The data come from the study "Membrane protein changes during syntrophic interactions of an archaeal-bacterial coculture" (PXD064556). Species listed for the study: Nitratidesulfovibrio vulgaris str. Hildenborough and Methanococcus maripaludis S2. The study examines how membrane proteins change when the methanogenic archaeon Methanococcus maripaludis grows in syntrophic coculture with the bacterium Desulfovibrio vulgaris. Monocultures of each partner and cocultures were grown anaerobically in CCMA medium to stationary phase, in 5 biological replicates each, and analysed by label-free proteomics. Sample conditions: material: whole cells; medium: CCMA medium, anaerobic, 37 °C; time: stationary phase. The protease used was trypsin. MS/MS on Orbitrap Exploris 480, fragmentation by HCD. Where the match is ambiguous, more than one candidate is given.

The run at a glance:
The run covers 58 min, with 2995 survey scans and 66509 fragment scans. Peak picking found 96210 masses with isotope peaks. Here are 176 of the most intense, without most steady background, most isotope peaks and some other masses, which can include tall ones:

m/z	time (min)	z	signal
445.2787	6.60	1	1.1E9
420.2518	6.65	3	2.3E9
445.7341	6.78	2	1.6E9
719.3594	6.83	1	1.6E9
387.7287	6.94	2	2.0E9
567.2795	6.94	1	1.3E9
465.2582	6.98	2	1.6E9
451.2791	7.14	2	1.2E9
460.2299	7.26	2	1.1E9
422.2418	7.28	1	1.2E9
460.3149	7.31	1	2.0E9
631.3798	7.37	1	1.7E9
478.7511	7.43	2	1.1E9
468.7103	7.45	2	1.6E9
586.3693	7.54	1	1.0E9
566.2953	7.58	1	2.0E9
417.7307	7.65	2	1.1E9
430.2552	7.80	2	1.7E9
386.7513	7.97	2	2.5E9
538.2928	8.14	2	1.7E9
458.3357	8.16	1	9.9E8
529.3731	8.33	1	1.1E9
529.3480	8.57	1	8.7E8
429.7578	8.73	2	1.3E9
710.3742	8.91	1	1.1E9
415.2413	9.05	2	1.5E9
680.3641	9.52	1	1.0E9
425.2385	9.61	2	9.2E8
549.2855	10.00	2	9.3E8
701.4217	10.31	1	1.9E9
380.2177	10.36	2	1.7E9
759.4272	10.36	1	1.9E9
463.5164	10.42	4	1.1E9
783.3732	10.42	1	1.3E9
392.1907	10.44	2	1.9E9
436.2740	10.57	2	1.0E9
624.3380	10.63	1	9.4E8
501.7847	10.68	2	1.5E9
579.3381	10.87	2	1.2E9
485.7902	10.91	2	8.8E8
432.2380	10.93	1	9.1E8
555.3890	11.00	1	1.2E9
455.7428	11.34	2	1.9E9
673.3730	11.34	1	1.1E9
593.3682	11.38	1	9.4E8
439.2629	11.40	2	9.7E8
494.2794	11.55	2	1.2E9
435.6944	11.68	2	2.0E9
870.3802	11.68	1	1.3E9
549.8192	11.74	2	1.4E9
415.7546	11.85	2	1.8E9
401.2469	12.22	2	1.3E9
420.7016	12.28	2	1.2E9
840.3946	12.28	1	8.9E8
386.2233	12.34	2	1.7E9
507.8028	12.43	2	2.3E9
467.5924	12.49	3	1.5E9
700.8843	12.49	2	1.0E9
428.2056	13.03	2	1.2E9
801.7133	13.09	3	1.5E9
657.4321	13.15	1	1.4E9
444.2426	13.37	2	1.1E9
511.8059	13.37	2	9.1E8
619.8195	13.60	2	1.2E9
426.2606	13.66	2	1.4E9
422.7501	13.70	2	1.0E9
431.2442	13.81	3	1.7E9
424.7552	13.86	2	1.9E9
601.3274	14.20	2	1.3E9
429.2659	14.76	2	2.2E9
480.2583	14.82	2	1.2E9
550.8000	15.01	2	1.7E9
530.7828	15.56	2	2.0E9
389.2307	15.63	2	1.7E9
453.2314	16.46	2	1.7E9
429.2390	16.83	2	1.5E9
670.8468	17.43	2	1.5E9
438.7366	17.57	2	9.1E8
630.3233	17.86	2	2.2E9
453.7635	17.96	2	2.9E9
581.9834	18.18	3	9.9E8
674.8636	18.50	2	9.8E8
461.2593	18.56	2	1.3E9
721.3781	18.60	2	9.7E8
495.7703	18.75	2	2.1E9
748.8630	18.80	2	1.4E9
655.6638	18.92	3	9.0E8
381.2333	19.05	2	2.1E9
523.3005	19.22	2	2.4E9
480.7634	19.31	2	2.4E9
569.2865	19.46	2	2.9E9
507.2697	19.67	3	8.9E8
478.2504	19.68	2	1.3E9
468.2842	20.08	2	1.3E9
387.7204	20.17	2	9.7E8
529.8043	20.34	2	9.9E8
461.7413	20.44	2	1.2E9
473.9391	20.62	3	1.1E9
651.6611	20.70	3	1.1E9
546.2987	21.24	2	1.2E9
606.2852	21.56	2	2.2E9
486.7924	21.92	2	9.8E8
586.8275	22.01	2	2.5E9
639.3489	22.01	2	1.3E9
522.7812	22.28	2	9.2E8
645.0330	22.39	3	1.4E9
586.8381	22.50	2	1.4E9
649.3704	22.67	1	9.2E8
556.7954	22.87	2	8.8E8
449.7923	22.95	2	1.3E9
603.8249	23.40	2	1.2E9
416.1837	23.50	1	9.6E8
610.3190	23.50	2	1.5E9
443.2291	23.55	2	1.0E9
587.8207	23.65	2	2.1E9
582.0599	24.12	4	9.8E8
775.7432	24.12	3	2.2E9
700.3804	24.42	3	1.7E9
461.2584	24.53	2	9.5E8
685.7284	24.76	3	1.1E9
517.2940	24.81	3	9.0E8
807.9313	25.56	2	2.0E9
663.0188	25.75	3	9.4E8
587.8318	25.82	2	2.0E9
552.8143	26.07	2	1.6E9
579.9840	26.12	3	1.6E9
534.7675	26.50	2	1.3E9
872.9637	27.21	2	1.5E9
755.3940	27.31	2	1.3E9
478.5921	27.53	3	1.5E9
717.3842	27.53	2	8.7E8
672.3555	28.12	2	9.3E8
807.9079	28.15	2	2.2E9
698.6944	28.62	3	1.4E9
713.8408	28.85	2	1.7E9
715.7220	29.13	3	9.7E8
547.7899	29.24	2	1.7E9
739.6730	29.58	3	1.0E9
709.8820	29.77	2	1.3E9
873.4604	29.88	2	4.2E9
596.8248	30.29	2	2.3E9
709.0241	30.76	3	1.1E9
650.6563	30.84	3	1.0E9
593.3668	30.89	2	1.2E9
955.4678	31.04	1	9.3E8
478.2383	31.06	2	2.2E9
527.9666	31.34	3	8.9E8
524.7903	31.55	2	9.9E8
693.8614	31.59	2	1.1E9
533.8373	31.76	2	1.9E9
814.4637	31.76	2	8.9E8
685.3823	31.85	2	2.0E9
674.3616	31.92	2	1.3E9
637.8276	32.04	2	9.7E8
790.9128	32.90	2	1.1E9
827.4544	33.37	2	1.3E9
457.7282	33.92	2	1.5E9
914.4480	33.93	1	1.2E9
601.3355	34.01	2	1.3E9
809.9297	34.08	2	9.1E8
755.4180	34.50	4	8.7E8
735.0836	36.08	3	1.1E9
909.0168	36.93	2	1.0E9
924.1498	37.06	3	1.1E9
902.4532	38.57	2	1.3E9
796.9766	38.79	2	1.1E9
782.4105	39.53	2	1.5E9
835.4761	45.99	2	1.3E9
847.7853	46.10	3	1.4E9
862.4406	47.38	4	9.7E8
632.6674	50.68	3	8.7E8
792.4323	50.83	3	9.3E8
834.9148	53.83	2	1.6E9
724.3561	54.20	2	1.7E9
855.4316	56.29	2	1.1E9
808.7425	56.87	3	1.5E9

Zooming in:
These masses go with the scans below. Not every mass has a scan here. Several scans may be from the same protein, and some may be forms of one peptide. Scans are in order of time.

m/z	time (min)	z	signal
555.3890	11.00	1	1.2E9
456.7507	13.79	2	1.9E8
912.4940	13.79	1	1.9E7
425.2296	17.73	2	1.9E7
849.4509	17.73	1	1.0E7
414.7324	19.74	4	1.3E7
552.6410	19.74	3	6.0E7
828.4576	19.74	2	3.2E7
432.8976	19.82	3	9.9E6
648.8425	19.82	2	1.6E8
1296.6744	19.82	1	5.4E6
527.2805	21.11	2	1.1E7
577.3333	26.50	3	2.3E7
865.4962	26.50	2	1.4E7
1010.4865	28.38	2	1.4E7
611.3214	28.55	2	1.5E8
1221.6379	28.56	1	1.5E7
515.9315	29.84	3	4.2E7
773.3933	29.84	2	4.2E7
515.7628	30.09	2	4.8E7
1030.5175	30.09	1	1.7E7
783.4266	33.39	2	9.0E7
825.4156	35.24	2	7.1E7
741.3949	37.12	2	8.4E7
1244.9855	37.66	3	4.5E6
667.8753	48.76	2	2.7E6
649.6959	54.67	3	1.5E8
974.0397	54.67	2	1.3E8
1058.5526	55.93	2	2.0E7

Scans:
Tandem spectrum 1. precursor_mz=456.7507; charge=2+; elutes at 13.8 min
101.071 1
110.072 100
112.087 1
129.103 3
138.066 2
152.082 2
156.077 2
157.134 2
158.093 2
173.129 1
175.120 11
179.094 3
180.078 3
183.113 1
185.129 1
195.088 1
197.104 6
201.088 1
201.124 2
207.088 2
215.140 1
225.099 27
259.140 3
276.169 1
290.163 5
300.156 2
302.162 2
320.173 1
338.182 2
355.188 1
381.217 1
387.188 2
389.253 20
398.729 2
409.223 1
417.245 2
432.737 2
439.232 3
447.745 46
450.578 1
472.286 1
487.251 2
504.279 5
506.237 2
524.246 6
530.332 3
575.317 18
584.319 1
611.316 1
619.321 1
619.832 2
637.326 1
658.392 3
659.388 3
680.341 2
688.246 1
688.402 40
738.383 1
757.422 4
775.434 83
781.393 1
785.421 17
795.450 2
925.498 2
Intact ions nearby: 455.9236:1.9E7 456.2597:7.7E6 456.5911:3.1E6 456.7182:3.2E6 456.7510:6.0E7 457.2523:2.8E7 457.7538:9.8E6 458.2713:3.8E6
Assignment: HSLADITR - near certain, 99%
From: NAD-dependent epimerase/dehydratase family protein (DVU_0319, Q72F95, Nitratidesulfovibrio vulgaris)
Ion assignments: 110.072 [Imm-H] | 112.087 [Imm-R-NH3] | 157.134 [int(LA-CO)] | 158.093 [y1-NH3] | 173.129 [int(SL-CO)] | 175.120 [y1] | 183.113 [int(SL-H2O)] | 185.129 [int(LA)] | 197.104 [a2] | 201.124 [int(SL)] | 207.088 [b2-H2O] | 215.140 [int(IT)] | 225.099 [b2] | 259.140 [y2-NH3] | 276.169 [y2] | 300.156 [int(LAD)] | 320.173 [b3-H2O] | 338.182 [b3] | 387.188 [int(SLAD)] | 389.253 [y3] | 409.223 [b4] | 447.745 [precursor-H2O^2] | 487.251 [y4-NH3] | 504.279 [y4] | 506.237 [b5-H2O] | 524.246 [b5] | 575.317 [y5] | 619.321 [b6-H2O] | 637.326 [b6] | 688.402 [y6] | 738.383 [b7] | 757.422 [y7-H2O] | 775.434 [y7]
Looks chimeric with: KAEIEHQLLER, charge 3, m/z 455.92; its peaks: 417.245 [y3] | 530.332 [y4] | 658.392 [y5] | 795.450 [y6]

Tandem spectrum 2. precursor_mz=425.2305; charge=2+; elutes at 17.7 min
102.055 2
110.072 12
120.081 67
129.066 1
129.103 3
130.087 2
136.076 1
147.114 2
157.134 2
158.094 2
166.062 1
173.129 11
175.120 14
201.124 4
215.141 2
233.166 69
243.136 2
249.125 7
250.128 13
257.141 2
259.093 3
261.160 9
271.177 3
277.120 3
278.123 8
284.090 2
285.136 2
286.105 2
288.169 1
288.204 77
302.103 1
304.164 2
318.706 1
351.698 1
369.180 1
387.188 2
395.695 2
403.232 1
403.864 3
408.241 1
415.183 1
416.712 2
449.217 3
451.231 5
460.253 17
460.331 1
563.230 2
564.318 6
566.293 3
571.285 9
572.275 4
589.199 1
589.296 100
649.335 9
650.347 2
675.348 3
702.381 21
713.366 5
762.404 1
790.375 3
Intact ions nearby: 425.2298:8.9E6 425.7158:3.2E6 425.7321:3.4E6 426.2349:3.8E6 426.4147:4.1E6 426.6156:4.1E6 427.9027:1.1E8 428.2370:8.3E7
Assignment: FIEGDIR - near certain, 98%
From: NAD-dependent epimerase/dehydratase family protein (DVU_0319, Q72F95, Nitratidesulfovibrio vulgaris)
Ion assignments: 102.055 [Imm-E] | 120.081 [Imm-F] | 158.094 [y1-NH3] | 175.120 [y1] | 215.141 [int(IE-CO)] | 233.166 [a2] | 243.136 [int(IE)] | 261.160 [b2] | 271.177 [y2-NH3] | 288.204 [y2] | 351.698 [y6^2] | 403.232 [y3] | 415.183 [int(IEGD)] | 416.712 [precursor-NH3^2] | 460.253 [y4] | 571.285 [y5-H2O] | 572.275 [y5-NH3] | 589.296 [y5] | 702.381 [y6]

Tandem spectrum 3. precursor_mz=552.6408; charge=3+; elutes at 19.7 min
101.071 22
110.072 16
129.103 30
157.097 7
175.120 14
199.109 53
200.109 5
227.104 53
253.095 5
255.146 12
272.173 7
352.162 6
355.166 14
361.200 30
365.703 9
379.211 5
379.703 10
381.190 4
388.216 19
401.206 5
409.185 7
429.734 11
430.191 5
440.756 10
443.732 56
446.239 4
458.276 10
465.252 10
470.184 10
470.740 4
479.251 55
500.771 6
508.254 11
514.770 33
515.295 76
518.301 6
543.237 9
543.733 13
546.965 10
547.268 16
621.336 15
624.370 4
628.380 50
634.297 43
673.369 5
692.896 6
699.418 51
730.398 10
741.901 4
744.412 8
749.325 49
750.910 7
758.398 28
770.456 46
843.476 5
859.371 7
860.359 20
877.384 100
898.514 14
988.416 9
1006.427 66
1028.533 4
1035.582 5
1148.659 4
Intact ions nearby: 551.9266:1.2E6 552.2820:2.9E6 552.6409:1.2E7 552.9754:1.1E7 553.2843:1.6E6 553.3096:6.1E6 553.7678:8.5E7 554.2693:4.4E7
Assignment: GVDHVLHQAALGSVPR - near certain, 99%
From: NAD-dependent epimerase/dehydratase family protein (DVU_0319, Q72F95, Nitratidesulfovibrio vulgaris)
Ion assignments: 101.071 [Imm-Q] | 110.072 [Imm-H] | 129.103 [a2] | 157.097 [b2] | 175.120 [y1] | 253.095 [int(DH)] | 255.146 [y2-NH3] | 272.173 [y2] | 352.162 [int(VDH)] | 379.211 [int(LHQ)] | 379.703 [b7^2] | 381.190 [a4] | 409.185 [b4] | 440.756 [y9-H2O^2] | 443.732 [b8^2] | 458.276 [y4] | 470.740 [b9-NH3^2] | 479.251 [b9^2] | 508.254 [b5] | 514.770 [b10^2] | 515.295 [y5] | 546.965 [precursor-NH3^3] | 621.336 [b6] | 624.370 [y12^2] | 628.380 [y6] | 692.896 [y13^2] | 699.418 [y7] | 730.398 [a7] | 741.901 [y14-NH3^2] | 758.398 [b7] | 770.456 [y8] | 898.514 [y9] | 1028.533 [b10] | 1035.582 [y10] | 1148.659 [y11]

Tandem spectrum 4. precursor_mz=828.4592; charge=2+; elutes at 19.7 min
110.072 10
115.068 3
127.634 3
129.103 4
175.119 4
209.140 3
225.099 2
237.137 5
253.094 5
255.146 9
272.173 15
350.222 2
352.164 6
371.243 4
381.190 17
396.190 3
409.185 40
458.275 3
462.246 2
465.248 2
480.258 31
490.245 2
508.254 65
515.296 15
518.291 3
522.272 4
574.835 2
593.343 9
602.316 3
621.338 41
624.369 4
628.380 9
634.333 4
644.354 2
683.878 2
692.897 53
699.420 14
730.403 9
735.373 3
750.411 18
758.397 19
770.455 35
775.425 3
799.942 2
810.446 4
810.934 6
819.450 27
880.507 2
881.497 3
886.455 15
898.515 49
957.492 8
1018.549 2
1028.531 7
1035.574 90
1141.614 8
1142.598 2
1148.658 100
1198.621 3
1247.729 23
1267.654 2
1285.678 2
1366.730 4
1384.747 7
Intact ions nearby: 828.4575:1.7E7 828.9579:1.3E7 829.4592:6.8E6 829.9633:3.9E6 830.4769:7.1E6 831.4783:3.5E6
Same neutral mass as scan 3, in a different charge state and at about the same time. The peaks in common include scan 3's y6, y7, y8, y9, y10, y11, y12^2 and y13^2.
Assignment: GVDHVLHQAALGSVPR - near certain, 99%
From: NAD-dependent epimerase/dehydratase family protein (DVU_0319, Q72F95, Nitratidesulfovibrio vulgaris)
Ion assignments: 110.072 [Imm-H] | 129.103 [a2] | 175.119 [y1] | 209.140 [int(HV-CO)] | 225.099 [int(DH-CO)] | 237.137 [int(HV)] | 253.094 [int(DH)] | 255.146 [y2-NH3] | 272.173 [y2] | 350.222 [int(HVL)] | 352.164 [int(VDH)] | 371.243 [y3] | 381.190 [a4] | 409.185 [b4] | 458.275 [y4] | 465.248 [int(DHVL)] | 480.258 [a5] | 490.245 [b5-H2O] | 508.254 [b5] | 515.296 [y5] | 518.291 [y10^2] | 574.835 [y11^2] | 593.343 [a6] | 621.338 [b6] | 624.369 [y12^2] | 628.380 [y6] | 634.333 [b13-H2O^2] | 692.897 [y13^2] | 699.420 [y7] | 730.403 [a7] | 750.411 [y14^2] | 758.397 [b7] | 770.455 [y8] | 799.942 [y15^2] | 819.450 [precursor-H2O^2] | 880.507 [y9-H2O] | 886.455 [b8] | 898.515 [y9] | 957.492 [b9] | 1018.549 [y10-NH3] | 1028.531 [b10] | 1035.574 [y10] | 1141.614 [b11] | 1148.658 [y11] | 1247.729 [y12] | 1267.654 [b13-H2O] | 1285.678 [b13] | 1366.730 [b14-H2O] | 1384.747 [b14]

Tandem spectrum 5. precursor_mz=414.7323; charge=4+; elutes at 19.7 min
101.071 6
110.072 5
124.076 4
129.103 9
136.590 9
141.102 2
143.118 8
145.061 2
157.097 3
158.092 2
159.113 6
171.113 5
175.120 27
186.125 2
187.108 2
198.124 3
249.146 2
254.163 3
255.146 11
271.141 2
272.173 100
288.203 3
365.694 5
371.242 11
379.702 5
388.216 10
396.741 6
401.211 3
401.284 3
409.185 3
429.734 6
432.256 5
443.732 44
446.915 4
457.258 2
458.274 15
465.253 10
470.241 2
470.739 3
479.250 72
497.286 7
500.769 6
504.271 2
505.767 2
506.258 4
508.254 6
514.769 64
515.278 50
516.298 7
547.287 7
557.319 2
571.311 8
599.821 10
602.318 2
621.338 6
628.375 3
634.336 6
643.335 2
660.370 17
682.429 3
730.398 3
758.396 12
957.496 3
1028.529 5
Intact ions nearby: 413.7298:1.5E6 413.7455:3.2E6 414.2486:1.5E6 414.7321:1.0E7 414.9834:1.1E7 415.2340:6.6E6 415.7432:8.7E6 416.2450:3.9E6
Same neutral mass as scan 3, at another charge and at about the same time. Shared peaks include scan 3's b8^2, b9^2, b10, b10^2, y1, y2, y4 and y6.
Assignment: GVDHVLHQAALGSVPR - near certain, 99%
From: NAD-dependent epimerase/dehydratase family protein (DVU_0319, Q72F95, Nitratidesulfovibrio vulgaris)
Ion assignments: 101.071 [Imm-Q] | 110.072 [Imm-H] | 129.103 [a2] | 136.590 [y2^2] | 143.118 [int(LG-CO)] | 145.061 [int(GS)] | 157.097 [b2] | 158.092 [y1-NH3] | 159.113 [int(SV-CO)] | 171.113 [int(LG)] | 175.120 [y1] | 186.125 [y3^2] | 187.108 [int(SV)] | 249.146 [y5-H2O^2] | 254.163 [y2-H2O] | 255.146 [y2-NH3] | 271.141 [int(QAA)] | 272.173 [y2] | 371.242 [y3] | 379.702 [b7^2] | 409.185 [b4] | 443.732 [b8^2] | 458.274 [y4] | 470.241 [b9-H2O^2] | 470.739 [b9-NH3^2] | 479.250 [b9^2] | 497.286 [y5-H2O] | 505.767 [b10-H2O^2] | 506.258 [b10-NH3^2] | 508.254 [b5] | 514.769 [b10^2] | 571.311 [b11^2] | 599.821 [b12^2] | 621.338 [b6] | 628.375 [y6] | 634.336 [b13-H2O^2] | 643.335 [b13^2] | 730.398 [a7] | 758.396 [b7] | 957.496 [b9] | 1028.529 [b10]

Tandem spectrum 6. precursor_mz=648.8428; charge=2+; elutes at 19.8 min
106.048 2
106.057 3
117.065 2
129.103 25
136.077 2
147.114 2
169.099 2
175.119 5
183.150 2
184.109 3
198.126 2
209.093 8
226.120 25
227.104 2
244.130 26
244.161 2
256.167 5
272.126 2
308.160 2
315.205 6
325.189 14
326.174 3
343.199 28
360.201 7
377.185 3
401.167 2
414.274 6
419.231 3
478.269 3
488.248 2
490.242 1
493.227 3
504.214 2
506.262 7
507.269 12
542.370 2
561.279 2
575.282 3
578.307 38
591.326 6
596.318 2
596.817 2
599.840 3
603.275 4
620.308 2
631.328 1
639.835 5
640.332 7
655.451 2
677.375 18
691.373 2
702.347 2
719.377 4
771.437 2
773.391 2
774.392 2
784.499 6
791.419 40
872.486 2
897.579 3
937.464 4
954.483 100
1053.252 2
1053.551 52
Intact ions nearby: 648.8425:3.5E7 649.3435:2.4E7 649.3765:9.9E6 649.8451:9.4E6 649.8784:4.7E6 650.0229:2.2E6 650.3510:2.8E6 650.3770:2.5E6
Assignment: DKVYNVAFGQR - near certain, 99%
From: NAD-dependent epimerase/dehydratase family protein (DVU_0319, Q72F95, Nitratidesulfovibrio vulgaris)
Ion assignments: 136.077 [Imm-Y] | 175.119 [y1] | 226.120 [b2-H2O] | 227.104 [b2-NH3] | 244.130 [b2] | 315.205 [a3] | 325.189 [b3-H2O] | 326.174 [b3-NH3] | 343.199 [b3] | 360.201 [y3] | 377.185 [int(VYN)] | 478.269 [a4] | 488.248 [b4-H2O] | 490.242 [y4-NH3] | 506.262 [b4] | 507.269 [y4] | 561.279 [y5-NH3] | 578.307 [y5] | 591.326 [y10^2] | 603.275 [b5-NH3] | 620.308 [b5] | 639.835 [precursor-H2O^2] | 640.332 [precursor-NH3^2] | 677.375 [y6] | 702.347 [b6-NH3] | 719.377 [b6] | 773.391 [b7-NH3] | 774.392 [y7-NH3] | 791.419 [y7] | 954.483 [y8] | 1053.551 [y9]

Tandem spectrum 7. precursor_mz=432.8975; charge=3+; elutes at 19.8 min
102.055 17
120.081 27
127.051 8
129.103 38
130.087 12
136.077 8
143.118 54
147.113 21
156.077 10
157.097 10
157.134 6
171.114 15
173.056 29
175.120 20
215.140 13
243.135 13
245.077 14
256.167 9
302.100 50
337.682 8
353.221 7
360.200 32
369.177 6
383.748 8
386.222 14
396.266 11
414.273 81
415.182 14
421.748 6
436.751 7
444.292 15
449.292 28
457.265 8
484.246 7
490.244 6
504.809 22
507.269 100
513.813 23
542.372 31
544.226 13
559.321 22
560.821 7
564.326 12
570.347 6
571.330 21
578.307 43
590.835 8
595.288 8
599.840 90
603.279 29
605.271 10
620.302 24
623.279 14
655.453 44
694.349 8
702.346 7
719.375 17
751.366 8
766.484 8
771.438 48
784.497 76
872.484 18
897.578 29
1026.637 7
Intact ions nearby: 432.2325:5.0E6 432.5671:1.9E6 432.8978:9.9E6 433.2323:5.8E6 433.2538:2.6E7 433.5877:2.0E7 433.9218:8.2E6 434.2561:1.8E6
Same neutral mass as scan 6, at another charge and at about the same time. The peaks in common include scan 6's b5, b6, y1, y3, y4 and y5.
Assignment: DKVYNVAFGQR - near certain, 99%
From: NAD-dependent epimerase/dehydratase family protein (DVU_0319, Q72F95, Nitratidesulfovibrio vulgaris)
Ion assignments: 120.081 [Imm-F] | 136.077 [Imm-Y] | 175.120 [y1] | 360.200 [y3] | 490.244 [y4-NH3] | 507.269 [y4] | 578.307 [y5] | 603.279 [b5-NH3] | 620.302 [b5] | 702.346 [b6-NH3] | 719.375 [b6]
Looks chimeric with: VGDELEIKPGIK, charge 3, m/z 433.25; its peaks: 147.113 [y1] | 157.097 [b2] | 414.273 [y4] | 655.453 [y6] | 784.497 [y7] | 897.578 [y8]

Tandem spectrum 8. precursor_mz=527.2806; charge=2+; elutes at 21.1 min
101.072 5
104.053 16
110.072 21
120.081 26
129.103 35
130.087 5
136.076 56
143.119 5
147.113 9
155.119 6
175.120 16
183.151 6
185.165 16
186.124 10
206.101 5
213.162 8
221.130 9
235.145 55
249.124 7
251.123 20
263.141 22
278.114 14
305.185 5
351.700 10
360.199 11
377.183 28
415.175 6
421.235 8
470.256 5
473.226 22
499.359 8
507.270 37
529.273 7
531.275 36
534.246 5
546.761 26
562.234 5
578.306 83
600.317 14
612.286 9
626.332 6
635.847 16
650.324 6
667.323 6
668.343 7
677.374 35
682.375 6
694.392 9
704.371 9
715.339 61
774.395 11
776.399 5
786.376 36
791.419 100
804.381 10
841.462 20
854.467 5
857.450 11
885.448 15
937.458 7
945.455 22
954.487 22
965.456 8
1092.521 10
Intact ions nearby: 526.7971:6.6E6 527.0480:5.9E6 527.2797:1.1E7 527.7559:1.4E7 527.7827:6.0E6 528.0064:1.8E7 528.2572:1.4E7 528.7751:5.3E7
Against scan 7, this peptide measures about 243.12 Da lighter. The peaks in common include that scan's y1, y3, y4 and y5. Moved by the same mass: that scan's b5 to 377.183 (b3 here).
Assignment: VYNVAFGQR - near certain, 99%
From: NAD-dependent epimerase/dehydratase family protein (DVU_0319, Q72F95, Nitratidesulfovibrio vulgaris)
Ion assignments: 101.072 [Imm-Q] | 120.081 [Imm-F] | 136.076 [Imm-Y] | 175.120 [y1] | 235.145 [a2] | 263.141 [b2] | 278.114 [int(YN)] | 360.199 [y3] | 377.183 [b3] | 507.270 [y4] | 578.306 [y5] | 677.374 [y6] | 774.395 [y7-NH3] | 791.419 [y7] | 937.458 [y8-NH3] | 954.487 [y8]
Looks chimeric with: VRSEGADAVMFGGYHPEASK, charge 4, m/z 527.76; its peaks: 147.113 [y1] | 305.185 [y3] | 529.273 [b5] | 531.275 [y5] | 600.317 [b6] | 668.343 [y6] | 715.339 [b7] | 786.376 [b8] | 885.448 [b9] | 1092.521 [y10]

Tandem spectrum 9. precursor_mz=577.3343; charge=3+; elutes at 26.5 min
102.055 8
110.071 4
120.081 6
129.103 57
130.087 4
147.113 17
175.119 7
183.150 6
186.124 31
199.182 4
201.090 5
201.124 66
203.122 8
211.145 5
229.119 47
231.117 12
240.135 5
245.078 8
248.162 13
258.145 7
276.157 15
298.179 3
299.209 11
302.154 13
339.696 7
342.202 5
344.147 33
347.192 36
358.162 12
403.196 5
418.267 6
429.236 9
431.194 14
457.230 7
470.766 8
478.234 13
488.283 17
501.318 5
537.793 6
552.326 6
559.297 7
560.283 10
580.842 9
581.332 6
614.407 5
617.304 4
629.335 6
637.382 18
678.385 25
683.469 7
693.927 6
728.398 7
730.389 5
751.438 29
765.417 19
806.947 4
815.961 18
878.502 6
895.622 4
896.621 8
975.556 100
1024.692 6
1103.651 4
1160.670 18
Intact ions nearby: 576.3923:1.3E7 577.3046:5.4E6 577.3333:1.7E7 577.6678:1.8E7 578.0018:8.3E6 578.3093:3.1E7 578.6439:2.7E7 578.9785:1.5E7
Assignment: VEDIIGKPLSPYAVTK - near certain, 99%
From: NAD-dependent epimerase/dehydratase family protein (DVU_0319, Q72F95, Nitratidesulfovibrio vulgaris)
Ion assignments: 102.055 [Imm-E] | 129.103 [y1-H2O] | 130.087 [y1-NH3] | 147.113 [y1] | 183.150 [int(PL-CO)] | 186.124 [int(GK)] | 201.124 [a2] | 211.145 [int(PL)] | 229.119 [b2] | 245.078 [int(ED)] | 248.162 [y2] | 298.179 [int(PLS)] | 299.209 [int(IGK)] | 339.696 [y6^2] | 342.202 [int(DII)] | 344.147 [b3] | 358.162 [int(EDI)] | 418.267 [y4] | 429.236 [a4] | 457.230 [b4] | 488.283 [y9^2] | 552.326 [y10^2] | 580.842 [y11^2] | 581.332 [y5] | 629.335 [int(PLSPYA)] | 637.382 [y12^2] | 678.385 [y6] | 693.927 [y13^2] | 751.438 [y14^2] | 765.417 [y7] | 806.947 [y15-H2O^2] | 815.961 [y15^2] | 878.502 [y8] | 975.556 [y9] | 1103.651 [y10] | 1160.670 [y11]

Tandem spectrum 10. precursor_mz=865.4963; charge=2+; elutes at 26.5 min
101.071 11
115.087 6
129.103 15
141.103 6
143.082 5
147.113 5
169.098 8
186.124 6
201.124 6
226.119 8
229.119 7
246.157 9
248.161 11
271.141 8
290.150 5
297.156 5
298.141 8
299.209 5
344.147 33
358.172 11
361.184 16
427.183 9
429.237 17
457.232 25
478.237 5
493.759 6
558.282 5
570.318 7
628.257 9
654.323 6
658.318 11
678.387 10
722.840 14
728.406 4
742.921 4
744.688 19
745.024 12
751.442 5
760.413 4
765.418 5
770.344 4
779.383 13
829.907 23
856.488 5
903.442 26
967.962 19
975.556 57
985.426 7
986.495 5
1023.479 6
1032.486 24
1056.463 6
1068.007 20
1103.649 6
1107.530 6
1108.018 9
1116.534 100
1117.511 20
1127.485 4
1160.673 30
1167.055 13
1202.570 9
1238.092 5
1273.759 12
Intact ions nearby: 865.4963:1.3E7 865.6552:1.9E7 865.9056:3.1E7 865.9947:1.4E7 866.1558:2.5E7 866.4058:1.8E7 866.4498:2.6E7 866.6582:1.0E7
Same neutral mass as scan 9, in a different charge state and at about the same time. Shared peaks include scan 9's y1, y2, y6, y7, y9, y10, y11 and y14^2.
Assignment: VEDIIGKPLSPYAVTK - near certain, 99%
From: NAD-dependent epimerase/dehydratase family protein (DVU_0319, Q72F95, Nitratidesulfovibrio vulgaris)
Ion assignments: 129.103 [y1-H2O] | 147.113 [y1] | 201.124 [a2] | 229.119 [b2] | 248.161 [y2] | 299.209 [int(IGK)] | 344.147 [b3] | 429.237 [a4] | 457.232 [b4] | 570.318 [b5] | 678.387 [y6] | 742.921 [y14-NH3^2] | 751.442 [y14^2] | 765.418 [y7] | 856.488 [precursor-H2O^2] | 975.556 [y9] | 1103.649 [y10] | 1160.673 [y11] | 1273.759 [y12]
Looks chimeric with: AAQSPQASEDAATPAEEFTLEAEEPEKRDDRA, charge 4, m/z 865.65; its peaks: 143.082 [b2] | 246.157 [y2] | 271.141 [b3] | 358.172 [b4] | 361.184 [y3] | 654.323 [b7] | 760.413 [y6] | 985.426 [b10] | 1056.463 [b11]

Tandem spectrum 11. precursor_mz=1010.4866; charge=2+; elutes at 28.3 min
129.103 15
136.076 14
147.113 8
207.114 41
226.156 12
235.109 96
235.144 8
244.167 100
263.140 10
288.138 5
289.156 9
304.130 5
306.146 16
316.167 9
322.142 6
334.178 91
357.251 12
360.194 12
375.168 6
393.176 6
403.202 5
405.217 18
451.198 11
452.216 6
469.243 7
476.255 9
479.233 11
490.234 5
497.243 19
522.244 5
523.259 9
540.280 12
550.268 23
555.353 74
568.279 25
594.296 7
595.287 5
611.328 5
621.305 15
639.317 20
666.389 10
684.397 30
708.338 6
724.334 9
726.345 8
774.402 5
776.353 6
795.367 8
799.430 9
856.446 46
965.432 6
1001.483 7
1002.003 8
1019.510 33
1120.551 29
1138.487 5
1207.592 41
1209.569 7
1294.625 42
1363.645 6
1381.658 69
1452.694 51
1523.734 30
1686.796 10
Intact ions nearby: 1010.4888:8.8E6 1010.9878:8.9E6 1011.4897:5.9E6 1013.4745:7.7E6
Assignment: SFVYAASSSTYGDEPTLPK - near certain, 99%
From: NAD-dependent epimerase/dehydratase family protein (DVU_0319, Q72F95, Nitratidesulfovibrio vulgaris)
Ion assignments: 129.103 [y1-H2O] | 136.076 [Imm-Y] | 147.113 [y1] | 207.114 [a2] | 226.156 [y2-H2O] | 235.109 [b2] | 235.144 [int(VY-CO)] | 244.167 [y2] | 263.140 [int(VY)] | 304.130 [int(TYG-H2O)] | 306.146 [int(YAA)] | 316.167 [b3-H2O] | 322.142 [int(TYG)] | 334.178 [b3] | 357.251 [y3] | 393.176 [int(YAAS)] | 405.217 [int(VYAA)] | 479.233 [b4-H2O] | 497.243 [b4] | 550.268 [b5-H2O] | 555.353 [y5] | 568.279 [b5] | 621.305 [b6-H2O] | 639.317 [b6] | 666.389 [y6-H2O] | 684.397 [y6] | 708.338 [b7-H2O] | 726.345 [b7] | 795.367 [b8-H2O] | 799.430 [y7] | 856.446 [y8] | 1001.483 [precursor-H2O^2] | 1019.510 [y9] | 1120.551 [y10] | 1207.592 [y11] | 1294.625 [y12] | 1363.645 [y13-H2O] | 1381.658 [y13] | 1452.694 [y14] | 1523.734 [y15] | 1686.796 [y16]

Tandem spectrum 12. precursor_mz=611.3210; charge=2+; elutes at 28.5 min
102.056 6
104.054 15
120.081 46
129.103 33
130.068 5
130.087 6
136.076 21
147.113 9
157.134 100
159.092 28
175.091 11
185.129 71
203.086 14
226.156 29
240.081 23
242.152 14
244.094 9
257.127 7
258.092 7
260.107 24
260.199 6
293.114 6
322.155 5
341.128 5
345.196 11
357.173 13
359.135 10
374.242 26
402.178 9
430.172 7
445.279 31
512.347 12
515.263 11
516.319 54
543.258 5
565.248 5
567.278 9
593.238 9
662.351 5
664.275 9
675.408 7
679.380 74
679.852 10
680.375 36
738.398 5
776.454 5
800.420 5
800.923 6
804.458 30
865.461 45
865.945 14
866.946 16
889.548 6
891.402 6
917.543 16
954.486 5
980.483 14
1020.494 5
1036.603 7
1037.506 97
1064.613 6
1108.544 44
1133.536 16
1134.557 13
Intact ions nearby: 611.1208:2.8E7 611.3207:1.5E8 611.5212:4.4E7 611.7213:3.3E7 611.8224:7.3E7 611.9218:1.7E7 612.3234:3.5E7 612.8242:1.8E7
Assignment: LAGDWYAANLK - near certain, 99%
From: NAD-dependent epimerase/dehydratase family protein (DVU_0319, Q72F95, Nitratidesulfovibrio vulgaris)
Ion assignments: 129.103 [y1-H2O] | 130.087 [y1-NH3] | 136.076 [Imm-Y] | 147.113 [y1] | 157.134 [a2] | 159.092 [Imm-W] | 185.129 [b2] | 242.152 [b3] | 244.094 [int(AGD)] | 257.127 [int(AAN)] | 260.199 [y2] | 357.173 [b4] | 359.135 [int(GDW)] | 374.242 [y3] | 430.172 [int(AGDW)] | 445.279 [y4] | 515.263 [a5] | 516.319 [y5] | 543.258 [b5] | 662.351 [y6-NH3] | 679.380 [y6] | 865.461 [y7] | 980.483 [y8] | 1020.494 [y9-NH3] | 1037.506 [y9] | 1108.544 [y10]

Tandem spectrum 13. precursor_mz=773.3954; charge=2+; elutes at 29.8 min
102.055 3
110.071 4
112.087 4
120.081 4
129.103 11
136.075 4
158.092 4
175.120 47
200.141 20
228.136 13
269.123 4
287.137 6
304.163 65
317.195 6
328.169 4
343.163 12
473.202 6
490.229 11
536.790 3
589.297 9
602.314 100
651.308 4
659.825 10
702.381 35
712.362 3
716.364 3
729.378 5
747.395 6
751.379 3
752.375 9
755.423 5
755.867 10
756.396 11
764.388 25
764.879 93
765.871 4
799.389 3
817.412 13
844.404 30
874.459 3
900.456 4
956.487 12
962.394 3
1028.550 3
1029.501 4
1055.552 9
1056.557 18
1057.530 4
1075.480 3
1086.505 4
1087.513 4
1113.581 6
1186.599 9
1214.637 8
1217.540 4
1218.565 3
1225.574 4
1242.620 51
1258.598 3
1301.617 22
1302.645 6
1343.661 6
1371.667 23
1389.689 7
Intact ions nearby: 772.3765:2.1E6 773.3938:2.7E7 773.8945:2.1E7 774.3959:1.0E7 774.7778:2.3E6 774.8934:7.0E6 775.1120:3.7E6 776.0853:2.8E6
Assignment: NLDMVRDLVGEER - near certain, 99%
From: NAD-dependent epimerase/dehydratase family protein (DVU_0319, Q72F95, Nitratidesulfovibrio vulgaris)
Ion assignments: 102.055 [Imm-E] | 112.087 [Imm-R-NH3] | 158.092 [y1-NH3] | 175.120 [y1] | 200.141 [a2] | 228.136 [b2] | 287.137 [y2-NH3] | 304.163 [y2] | 343.163 [b3] | 473.202 [y4-NH3] | 490.229 [y4] | 536.790 [y9^2] | 589.297 [y5] | 602.314 [y10^2] | 651.308 [y11-NH3^2] | 659.825 [y11^2] | 702.381 [y6] | 716.364 [y12^2] | 729.378 [b6] | 764.388 [precursor-H2O^2] | 764.879 [precursor-NH3^2] | 817.412 [y7] | 844.404 [b7] | 956.487 [y8-NH3] | 1055.552 [y9-NH3] | 1056.557 [b9] | 1113.581 [b10] | 1186.599 [y10-NH3] | 1242.620 [b11] | 1301.617 [y11-NH3] | 1343.661 [a12] | 1371.667 [b12]

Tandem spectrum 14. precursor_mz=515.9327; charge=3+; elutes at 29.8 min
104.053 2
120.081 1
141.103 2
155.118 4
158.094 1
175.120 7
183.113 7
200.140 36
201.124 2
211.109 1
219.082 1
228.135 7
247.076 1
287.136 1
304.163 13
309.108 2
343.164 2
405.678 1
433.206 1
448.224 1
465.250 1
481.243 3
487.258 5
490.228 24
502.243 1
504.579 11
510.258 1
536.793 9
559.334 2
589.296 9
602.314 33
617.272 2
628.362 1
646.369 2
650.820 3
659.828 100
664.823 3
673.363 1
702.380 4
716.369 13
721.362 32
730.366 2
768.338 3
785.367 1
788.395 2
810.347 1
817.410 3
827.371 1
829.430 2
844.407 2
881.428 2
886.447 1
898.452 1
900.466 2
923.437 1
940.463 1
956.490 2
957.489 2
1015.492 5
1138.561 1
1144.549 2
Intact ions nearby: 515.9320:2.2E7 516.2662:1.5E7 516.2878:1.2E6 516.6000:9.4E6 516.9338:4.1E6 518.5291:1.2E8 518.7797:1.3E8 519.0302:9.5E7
Same neutral mass as scan 13, at another charge and at about the same time. The peaks in common include that scan's y4, y5, y6, y7, y9^2, y10^2, y11^2 and y12^2.
Assignment: NLDMVRDLVGEER - near certain, 99%
From: NAD-dependent epimerase/dehydratase family protein (DVU_0319, Q72F95, Nitratidesulfovibrio vulgaris)
Ion assignments: 104.053 [Imm-M] | 158.094 [y1-NH3] | 175.120 [y1] | 200.140 [a2] | 211.109 [b2-NH3] | 219.082 [int(DM-CO)] | 228.135 [b2] | 247.076 [int(DM)] | 287.136 [y2-NH3] | 304.163 [y2] | 343.164 [b3] | 433.206 [y3] | 487.258 [y8^2] | 490.228 [y4] | 502.243 [int(DMVR)] | 510.258 [precursor-NH3^3] | 536.793 [y9^2] | 589.296 [y5] | 602.314 [y10^2] | 650.820 [y11-H2O^2] | 659.828 [y11^2] | 702.380 [y6] | 716.369 [y12^2] | 817.410 [y7] | 827.371 [b7-NH3] | 844.407 [b7] | 940.463 [b8-NH3] | 956.490 [y8-NH3] | 957.489 [b8]

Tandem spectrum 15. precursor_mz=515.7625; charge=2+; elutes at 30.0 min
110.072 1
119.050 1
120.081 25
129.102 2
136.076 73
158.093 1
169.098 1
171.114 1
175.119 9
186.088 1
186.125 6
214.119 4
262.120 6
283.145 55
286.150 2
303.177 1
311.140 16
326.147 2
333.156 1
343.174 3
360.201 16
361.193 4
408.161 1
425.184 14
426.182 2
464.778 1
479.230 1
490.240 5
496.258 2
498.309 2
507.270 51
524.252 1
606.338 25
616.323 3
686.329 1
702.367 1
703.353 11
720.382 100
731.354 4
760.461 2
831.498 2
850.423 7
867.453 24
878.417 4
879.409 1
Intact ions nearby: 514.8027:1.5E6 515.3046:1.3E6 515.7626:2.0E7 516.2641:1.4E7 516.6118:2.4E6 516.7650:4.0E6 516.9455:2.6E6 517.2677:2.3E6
Assignment: YFNVFGQR - near certain, 99%
From: NAD-dependent epimerase/dehydratase family protein (DVU_0319, Q72F95, Nitratidesulfovibrio vulgaris)
Ion assignments: 120.081 [Imm-F] | 136.076 [Imm-Y] | 158.093 [y1-NH3] | 175.119 [y1] | 186.088 [int(GQ)] | 186.125 [int(NV-CO)] | 214.119 [int(NV)] | 262.120 [int(FN)] | 283.145 [a2] | 286.150 [y2-NH3] | 303.177 [y2] | 311.140 [b2] | 333.156 [int(FGQ)] | 343.174 [y3-NH3] | 360.201 [y3] | 408.161 [b3-NH3] | 425.184 [b3] | 490.240 [y4-NH3] | 496.258 [a4] | 507.270 [y4] | 524.252 [b4] | 606.338 [y5] | 703.353 [y6-NH3] | 720.382 [y6] | 850.423 [y7-NH3] | 867.453 [y7]

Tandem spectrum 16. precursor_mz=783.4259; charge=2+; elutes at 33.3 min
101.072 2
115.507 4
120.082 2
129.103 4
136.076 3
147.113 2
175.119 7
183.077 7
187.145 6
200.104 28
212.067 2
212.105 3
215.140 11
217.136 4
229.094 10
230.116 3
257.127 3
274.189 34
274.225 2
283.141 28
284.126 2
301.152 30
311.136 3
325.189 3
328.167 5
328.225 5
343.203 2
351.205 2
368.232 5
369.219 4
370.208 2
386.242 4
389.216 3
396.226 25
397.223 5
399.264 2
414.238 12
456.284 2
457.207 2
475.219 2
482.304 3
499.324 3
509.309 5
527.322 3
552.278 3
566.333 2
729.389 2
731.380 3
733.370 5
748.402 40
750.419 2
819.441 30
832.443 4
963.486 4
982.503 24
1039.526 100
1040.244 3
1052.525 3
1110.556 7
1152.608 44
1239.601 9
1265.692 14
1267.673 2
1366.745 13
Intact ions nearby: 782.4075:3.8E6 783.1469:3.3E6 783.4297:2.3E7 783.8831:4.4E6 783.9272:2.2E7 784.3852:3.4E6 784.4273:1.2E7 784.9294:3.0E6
Assignment: AQTLLGYAPVYDVR - near certain, 99%
From: NAD-dependent epimerase/dehydratase family protein (DVU_0319, Q72F95, Nitratidesulfovibrio vulgaris)
Ion assignments: 101.072 [Imm-Q] | 136.076 [Imm-Y] | 175.119 [y1] | 183.077 [b2-NH3] | 187.145 [int(TL-CO)] | 200.104 [b2] | 212.105 [int(QT-H2O)] | 215.140 [int(TL)] | 230.116 [int(QT)] | 274.189 [y2] | 283.141 [b3-H2O] | 284.126 [b3-NH3] | 301.152 [b3] | 328.225 [int(TLL)] | 386.242 [a4] | 389.216 [y3] | 396.226 [b4-H2O] | 414.238 [b4] | 456.284 [int(QTLL)] | 475.219 [int(PVYD)] | 499.324 [a5] | 509.309 [b5-H2O] | 527.322 [b5] | 552.278 [y4] | 566.333 [b6-H2O] | 729.389 [b7-H2O] | 731.380 [y6-NH3] | 748.402 [y6] | 819.441 [y7] | 982.503 [y8] | 1039.526 [y9] | 1152.608 [y10] | 1265.692 [y11] | 1366.745 [y12]
Looks chimeric with: NNVEFMVADEASLK, charge 2, m/z 783.89; its peaks: 147.113 [y1] | 229.094 [b2] | 457.207 [b4] | 733.370 [y7] | 832.443 [y8] | 963.486 [y9] | 1110.556 [y10] | 1239.601 [y11]

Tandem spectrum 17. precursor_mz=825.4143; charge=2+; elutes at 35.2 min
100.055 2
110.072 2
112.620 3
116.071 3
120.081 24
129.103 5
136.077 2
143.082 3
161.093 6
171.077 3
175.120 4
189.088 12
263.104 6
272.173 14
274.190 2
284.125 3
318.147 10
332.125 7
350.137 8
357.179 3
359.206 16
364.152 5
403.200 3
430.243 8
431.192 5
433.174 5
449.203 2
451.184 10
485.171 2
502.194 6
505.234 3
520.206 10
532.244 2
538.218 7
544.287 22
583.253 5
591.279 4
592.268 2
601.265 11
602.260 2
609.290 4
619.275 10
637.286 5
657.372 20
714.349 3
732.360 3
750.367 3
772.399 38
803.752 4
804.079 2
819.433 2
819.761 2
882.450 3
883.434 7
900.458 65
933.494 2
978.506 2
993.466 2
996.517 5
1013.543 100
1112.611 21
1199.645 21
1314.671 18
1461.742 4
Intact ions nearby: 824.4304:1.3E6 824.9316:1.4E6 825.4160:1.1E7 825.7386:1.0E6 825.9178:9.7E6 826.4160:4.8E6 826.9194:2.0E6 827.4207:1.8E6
Assignment: STFDSVLQDINASPR - near certain, 99%
From: NAD-dependent epimerase/dehydratase family protein (DVU_0319, Q72F95, Nitratidesulfovibrio vulgaris)
Ion assignments: 120.081 [Imm-F] | 161.093 [a2] | 171.077 [b2-H2O] | 175.120 [y1] | 189.088 [b2] | 263.104 [int(FD)] | 272.173 [y2] | 318.147 [b3-H2O] | 332.125 [int(FDS-H2O)] | 350.137 [int(FDS)] | 357.179 [int(LQD)] | 359.206 [y3] | 364.152 [int(TFD)] | 430.243 [y4] | 433.174 [b4-H2O] | 449.203 [int(FDSV)] | 451.184 [b4] | 520.206 [b5-H2O] | 538.218 [b5] | 544.287 [y5] | 609.290 [a6] | 619.275 [b6-H2O] | 637.286 [b6] | 657.372 [y6] | 732.360 [b7-H2O] | 750.367 [b7] | 772.399 [y7] | 882.450 [y8-H2O] | 883.434 [y8-NH3] | 900.458 [y8] | 993.466 [b9] | 996.517 [y9-NH3] | 1013.543 [y9] | 1112.611 [y10] | 1199.645 [y11] | 1314.671 [y12] | 1461.742 [y13]

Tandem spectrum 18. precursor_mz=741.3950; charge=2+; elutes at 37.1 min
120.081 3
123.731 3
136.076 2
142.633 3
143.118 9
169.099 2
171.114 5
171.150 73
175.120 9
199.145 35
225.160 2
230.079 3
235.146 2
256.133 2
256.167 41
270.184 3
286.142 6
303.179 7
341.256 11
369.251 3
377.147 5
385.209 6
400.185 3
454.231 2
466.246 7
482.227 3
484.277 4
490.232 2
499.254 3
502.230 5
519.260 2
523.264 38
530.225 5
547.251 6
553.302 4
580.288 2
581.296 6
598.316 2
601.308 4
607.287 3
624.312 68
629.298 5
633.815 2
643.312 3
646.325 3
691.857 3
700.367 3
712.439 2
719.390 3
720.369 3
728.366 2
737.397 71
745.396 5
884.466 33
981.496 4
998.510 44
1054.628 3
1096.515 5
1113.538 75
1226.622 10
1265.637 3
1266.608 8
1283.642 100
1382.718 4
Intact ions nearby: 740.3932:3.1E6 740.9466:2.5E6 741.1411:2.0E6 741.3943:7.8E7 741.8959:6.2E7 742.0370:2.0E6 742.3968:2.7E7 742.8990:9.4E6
Assignment: VVGLDNFLTGYQR - near certain, 99%
From: NAD-dependent epimerase/dehydratase family protein (DVU_0319, Q72F95, Nitratidesulfovibrio vulgaris)
Ion assignments: 120.081 [Imm-F] | 136.076 [Imm-Y] | 143.118 [int(GL-CO)] | 171.114 [int(GL)] | 171.150 [a2] | 175.120 [y1] | 199.145 [b2] | 230.079 [int(DN)] | 256.167 [b3] | 270.184 [int(VGL)] | 286.142 [int(GLD)] | 303.179 [y2] | 341.256 [a4] | 369.251 [b4] | 377.147 [int(DNF)] | 385.209 [int(VGLD)] | 400.185 [int(GLDN)] | 466.246 [y3] | 484.277 [b5] | 490.232 [int(LDNF)] | 523.264 [y4] | 581.296 [b6-NH3] | 598.316 [b6] | 607.287 [y5-NH3] | 624.312 [y5] | 633.815 [y11-NH3^2] | 691.857 [y12^2] | 719.390 [y6-H2O] | 720.369 [y6-NH3] | 728.366 [b7-NH3] | 737.397 [y6] | 745.396 [b7] | 884.466 [y7] | 998.510 [y8] | 1096.515 [y9-NH3] | 1113.538 [y9] | 1226.622 [y10] | 1265.637 [y11-H2O] | 1266.608 [y11-NH3] | 1283.642 [y11] | 1382.718 [y12]

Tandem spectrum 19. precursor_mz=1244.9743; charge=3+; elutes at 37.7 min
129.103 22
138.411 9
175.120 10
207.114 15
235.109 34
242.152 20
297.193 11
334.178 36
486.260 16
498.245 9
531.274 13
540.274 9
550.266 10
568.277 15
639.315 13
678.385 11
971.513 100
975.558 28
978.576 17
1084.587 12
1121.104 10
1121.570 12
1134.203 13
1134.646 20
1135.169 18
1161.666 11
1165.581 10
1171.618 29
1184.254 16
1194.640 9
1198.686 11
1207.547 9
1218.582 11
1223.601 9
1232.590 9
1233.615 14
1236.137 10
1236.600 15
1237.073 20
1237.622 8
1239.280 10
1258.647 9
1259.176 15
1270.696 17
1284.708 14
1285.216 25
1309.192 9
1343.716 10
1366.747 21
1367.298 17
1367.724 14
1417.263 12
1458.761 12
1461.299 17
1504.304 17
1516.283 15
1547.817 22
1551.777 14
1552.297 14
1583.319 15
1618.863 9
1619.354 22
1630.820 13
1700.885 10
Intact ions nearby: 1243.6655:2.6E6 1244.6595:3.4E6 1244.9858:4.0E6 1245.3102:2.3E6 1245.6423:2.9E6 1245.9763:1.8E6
Assignment: SFVYAASSSTYGDEPTLPKVEDIIGKPLSPYAVTK as its M+2 isotope - toss-up, 60% or other - toss-up, 40%
From: NAD-dependent epimerase/dehydratase family protein (DVU_0319, Q72F95, Nitratidesulfovibrio vulgaris), if the peptide is right
Ion assignments: 129.103 [y1-H2O] | 207.114 [a2] | 235.109 [b2] | 334.178 [b3] | 550.266 [b5-H2O] | 568.277 [b5] | 639.315 [b6] | 678.385 [y6] | 975.558 [y9]

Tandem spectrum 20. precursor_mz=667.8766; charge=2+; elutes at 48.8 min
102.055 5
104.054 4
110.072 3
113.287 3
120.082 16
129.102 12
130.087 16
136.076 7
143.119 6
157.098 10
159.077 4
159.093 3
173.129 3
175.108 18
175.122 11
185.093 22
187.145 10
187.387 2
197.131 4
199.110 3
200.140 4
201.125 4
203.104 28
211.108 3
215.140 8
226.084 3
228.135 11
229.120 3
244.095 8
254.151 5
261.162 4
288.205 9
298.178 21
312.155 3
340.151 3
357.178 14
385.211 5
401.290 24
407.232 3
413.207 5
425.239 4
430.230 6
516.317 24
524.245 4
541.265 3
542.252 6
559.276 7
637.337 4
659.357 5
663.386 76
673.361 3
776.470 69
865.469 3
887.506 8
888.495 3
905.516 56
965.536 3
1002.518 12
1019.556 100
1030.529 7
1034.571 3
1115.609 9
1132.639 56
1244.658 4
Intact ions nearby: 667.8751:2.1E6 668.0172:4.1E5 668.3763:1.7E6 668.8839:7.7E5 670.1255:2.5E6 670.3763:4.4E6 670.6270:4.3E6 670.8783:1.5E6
Assignment: TTLNELFDLIR - near certain, 99%
From: NAD-dependent epimerase/dehydratase family protein (DVU_0319, Q72F95, Nitratidesulfovibrio vulgaris)
Ion assignments: 102.055 [Imm-E] | 120.082 [Imm-F] | 175.108 [a2] | 175.122 [y1] | 185.093 [b2-H2O] | 187.145 [int(TL-CO)] | 197.131 [int(TL-H2O)] | 200.140 [int(LN-CO)] | 201.125 [int(DL-CO)] | 203.104 [b2] | 215.140 [int(TL)] | 226.084 [int(NE-H2O)] | 228.135 [int(LN)] | 229.120 [int(DL)] | 244.095 [int(NE)] | 261.162 [int(LF)] | 288.205 [y2] | 298.178 [b3-H2O] | 357.178 [int(LNE)] | 401.290 [y3] | 413.207 [b4-NH3] | 430.230 [b4] | 516.317 [y4] | 541.265 [b5-H2O] | 542.252 [b5-NH3] | 559.276 [b5] | 659.357 [precursor-NH3^2] | 663.386 [y5] | 776.470 [y6] | 887.506 [y7-H2O] | 888.495 [y7-NH3] | 905.516 [y7] | 1019.556 [y8] | 1115.609 [y9-NH3] | 1132.639 [y9]

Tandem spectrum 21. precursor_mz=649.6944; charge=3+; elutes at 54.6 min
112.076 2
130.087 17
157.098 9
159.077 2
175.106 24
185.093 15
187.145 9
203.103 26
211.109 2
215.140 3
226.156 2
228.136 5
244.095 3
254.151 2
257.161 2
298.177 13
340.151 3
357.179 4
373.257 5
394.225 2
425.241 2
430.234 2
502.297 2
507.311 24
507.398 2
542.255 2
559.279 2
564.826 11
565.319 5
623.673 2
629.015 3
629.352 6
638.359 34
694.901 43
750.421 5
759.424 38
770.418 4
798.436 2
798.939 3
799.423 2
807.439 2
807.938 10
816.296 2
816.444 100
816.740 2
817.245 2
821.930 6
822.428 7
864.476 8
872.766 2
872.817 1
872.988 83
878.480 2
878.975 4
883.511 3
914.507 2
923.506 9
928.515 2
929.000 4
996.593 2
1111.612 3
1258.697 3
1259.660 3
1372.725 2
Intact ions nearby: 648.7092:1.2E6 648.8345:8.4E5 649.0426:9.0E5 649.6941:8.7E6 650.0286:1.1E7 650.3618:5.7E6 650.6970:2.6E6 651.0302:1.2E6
Against scan 20, the neutral mass is about 612.32 Da heavier. The peaks in common include scan 20's b2, b4 and b5.
Assignment: TTLNELFDLIREEVVR - near certain, 99%
From: NAD-dependent epimerase/dehydratase family protein (DVU_0319, Q72F95, Nitratidesulfovibrio vulgaris)
Ion assignments: 175.106 [a2] | 185.093 [b2-H2O] | 187.145 [int(TL-CO)] | 203.103 [b2] | 215.140 [int(TL)] | 228.136 [int(LN)] | 244.095 [int(NE)] | 257.161 [y2-NH3] | 298.177 [b3-H2O] | 357.179 [int(LNE)] | 373.257 [y3] | 394.225 [y6^2] | 430.234 [b4] | 502.297 [y4] | 507.311 [y8^2] | 559.279 [b5] | 564.826 [y9^2] | 629.352 [y10-H2O^2] | 638.359 [y10^2] | 694.901 [y11^2] | 750.421 [y12-H2O^2] | 759.424 [y12^2] | 770.418 [y6-NH3] | 807.439 [y13-H2O^2] | 807.938 [y13-NH3^2] | 816.444 [y13^2] | 864.476 [y14-NH3^2] | 872.988 [y14^2] | 883.511 [y7-NH3] | 914.507 [y15-H2O^2] | 923.506 [y15^2] | 996.593 [y8-NH3] | 1111.612 [y9-NH3]

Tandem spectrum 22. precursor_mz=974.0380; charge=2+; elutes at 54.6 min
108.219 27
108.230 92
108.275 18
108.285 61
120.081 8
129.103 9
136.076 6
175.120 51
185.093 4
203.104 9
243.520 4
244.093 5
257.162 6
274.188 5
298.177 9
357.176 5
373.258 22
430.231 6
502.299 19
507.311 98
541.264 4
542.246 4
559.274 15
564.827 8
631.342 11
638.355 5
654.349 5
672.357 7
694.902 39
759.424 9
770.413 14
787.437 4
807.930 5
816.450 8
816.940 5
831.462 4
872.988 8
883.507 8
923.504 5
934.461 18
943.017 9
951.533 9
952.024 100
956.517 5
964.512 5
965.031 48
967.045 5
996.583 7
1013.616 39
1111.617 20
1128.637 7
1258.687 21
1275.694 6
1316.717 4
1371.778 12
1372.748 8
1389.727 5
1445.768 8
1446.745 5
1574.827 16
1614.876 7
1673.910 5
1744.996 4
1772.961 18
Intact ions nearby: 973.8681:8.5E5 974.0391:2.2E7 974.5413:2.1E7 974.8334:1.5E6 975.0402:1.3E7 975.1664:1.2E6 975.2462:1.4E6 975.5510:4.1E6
The same neutral mass as scan 21, at another charge and at about the same time. Recurring here: scan 21's y8^2, y9^2, y10^2, y11^2, y12^2, y13^2, y14^2 and y15^2.
Assignment: TTLNELFDLIREEVVR - near certain, 99%
From: NAD-dependent epimerase/dehydratase family protein (DVU_0319, Q72F95, Nitratidesulfovibrio vulgaris)
Ion assignments: 120.081 [Imm-F] | 175.120 [y1] | 185.093 [b2-H2O] | 203.104 [b2] | 244.093 [int(NE)] | 257.162 [y2-NH3] | 274.188 [y2] | 298.177 [b3-H2O] | 357.176 [int(LNE)] | 373.258 [y3] | 430.231 [b4] | 502.299 [y4] | 507.311 [y8^2] | 541.264 [b5-H2O] | 542.246 [b5-NH3] | 559.274 [b5] | 564.827 [y9^2] | 631.342 [y5] | 638.355 [y10^2] | 654.349 [b6-H2O] | 672.357 [b6] | 694.902 [y11^2] | 759.424 [y12^2] | 770.413 [y6-NH3] | 787.437 [y6] | 807.930 [y13-NH3^2] | 816.450 [y13^2] | 872.988 [y14^2] | 883.507 [y7-NH3] | 923.504 [y15^2] | 934.461 [b8] | 965.031 [precursor-H2O^2] | 996.583 [y8-NH3] | 1013.616 [y8] | 1111.617 [y9-NH3] | 1128.637 [y9] | 1258.687 [y10-NH3] | 1275.694 [y10] | 1316.717 [b11] | 1371.778 [y11-NH3] | 1445.768 [b12] | 1574.827 [b13] | 1614.876 [y13-NH3] | 1772.961 [b15]

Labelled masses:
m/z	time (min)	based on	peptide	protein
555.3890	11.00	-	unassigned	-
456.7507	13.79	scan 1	HSLADITR	NAD-dependent epimerase/dehydratase family protein (Q72F95)
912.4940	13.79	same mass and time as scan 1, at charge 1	HSLADITR	NAD-dependent epimerase/dehydratase family protein (Q72F95)
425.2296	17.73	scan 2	FIEGDIR	NAD-dependent epimerase/dehydratase family protein (Q72F95)
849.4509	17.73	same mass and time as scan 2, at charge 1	FIEGDIR	NAD-dependent epimerase/dehydratase family protein (Q72F95)
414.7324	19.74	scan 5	GVDHVLHQAALGSVPR	NAD-dependent epimerase/dehydratase family protein (Q72F95)
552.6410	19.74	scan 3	GVDHVLHQAALGSVPR	NAD-dependent epimerase/dehydratase family protein (Q72F95)
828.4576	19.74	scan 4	GVDHVLHQAALGSVPR	NAD-dependent epimerase/dehydratase family protein (Q72F95)
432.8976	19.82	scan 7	DKVYNVAFGQR	NAD-dependent epimerase/dehydratase family protein (Q72F95)
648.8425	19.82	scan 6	DKVYNVAFGQR	NAD-dependent epimerase/dehydratase family protein (Q72F95)
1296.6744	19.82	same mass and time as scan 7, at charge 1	DKVYNVAFGQR	NAD-dependent epimerase/dehydratase family protein (Q72F95)
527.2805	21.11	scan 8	VYNVAFGQR	NAD-dependent epimerase/dehydratase family protein (Q72F95)
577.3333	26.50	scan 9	VEDIIGKPLSPYAVTK	NAD-dependent epimerase/dehydratase family protein (Q72F95)
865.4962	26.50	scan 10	VEDIIGKPLSPYAVTK	NAD-dependent epimerase/dehydratase family protein (Q72F95)
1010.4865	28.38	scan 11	SFVYAASSSTYGDEPTLPK	NAD-dependent epimerase/dehydratase family protein (Q72F95)
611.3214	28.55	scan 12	LAGDWYAANLK	NAD-dependent epimerase/dehydratase family protein (Q72F95)
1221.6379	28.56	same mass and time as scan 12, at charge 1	LAGDWYAANLK	NAD-dependent epimerase/dehydratase family protein (Q72F95)
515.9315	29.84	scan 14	NLDMVRDLVGEER	NAD-dependent epimerase/dehydratase family protein (Q72F95)
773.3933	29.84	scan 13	NLDMVRDLVGEER	NAD-dependent epimerase/dehydratase family protein (Q72F95)
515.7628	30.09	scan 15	YFNVFGQR	NAD-dependent epimerase/dehydratase family protein (Q72F95)
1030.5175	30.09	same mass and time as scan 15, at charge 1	YFNVFGQR	NAD-dependent epimerase/dehydratase family protein (Q72F95)
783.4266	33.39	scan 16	AQTLLGYAPVYDVR	NAD-dependent epimerase/dehydratase family protein (Q72F95)
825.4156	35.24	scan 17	STFDSVLQDINASPR	NAD-dependent epimerase/dehydratase family protein (Q72F95)
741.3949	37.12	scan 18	VVGLDNFLTGYQR	NAD-dependent epimerase/dehydratase family protein (Q72F95)
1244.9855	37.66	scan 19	SFVYAASSSTYGDEPTLPKVEDIIGKPLSPYAVTK as its M+2 isotope (uncertain)	NAD-dependent epimerase/dehydratase family protein (Q72F95), if the peptide is right
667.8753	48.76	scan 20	TTLNELFDLIR	NAD-dependent epimerase/dehydratase family protein (Q72F95)
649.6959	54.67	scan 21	TTLNELFDLIREEVVR	NAD-dependent epimerase/dehydratase family protein (Q72F95)
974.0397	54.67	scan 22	TTLNELFDLIREEVVR	NAD-dependent epimerase/dehydratase family protein (Q72F95)
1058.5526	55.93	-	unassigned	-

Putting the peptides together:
- Scans 1, 2, 3, 4, 5, 6, 7, 8, 9, 10, 11, 12, 13, 14, 15, 16, 17, 18, 20, 21 and 22: 15 peptides of NAD-dependent epimerase/dehydratase family protein (DVU_0319, Q72F95, Nitratidesulfovibrio vulgaris). These scans cover residues 2-16, 42-67, 73-79, 90-105, 135-169, 192-199, 257-283, 305-326 and 331-341 of its 341 residues. Scan 19 may belong here too.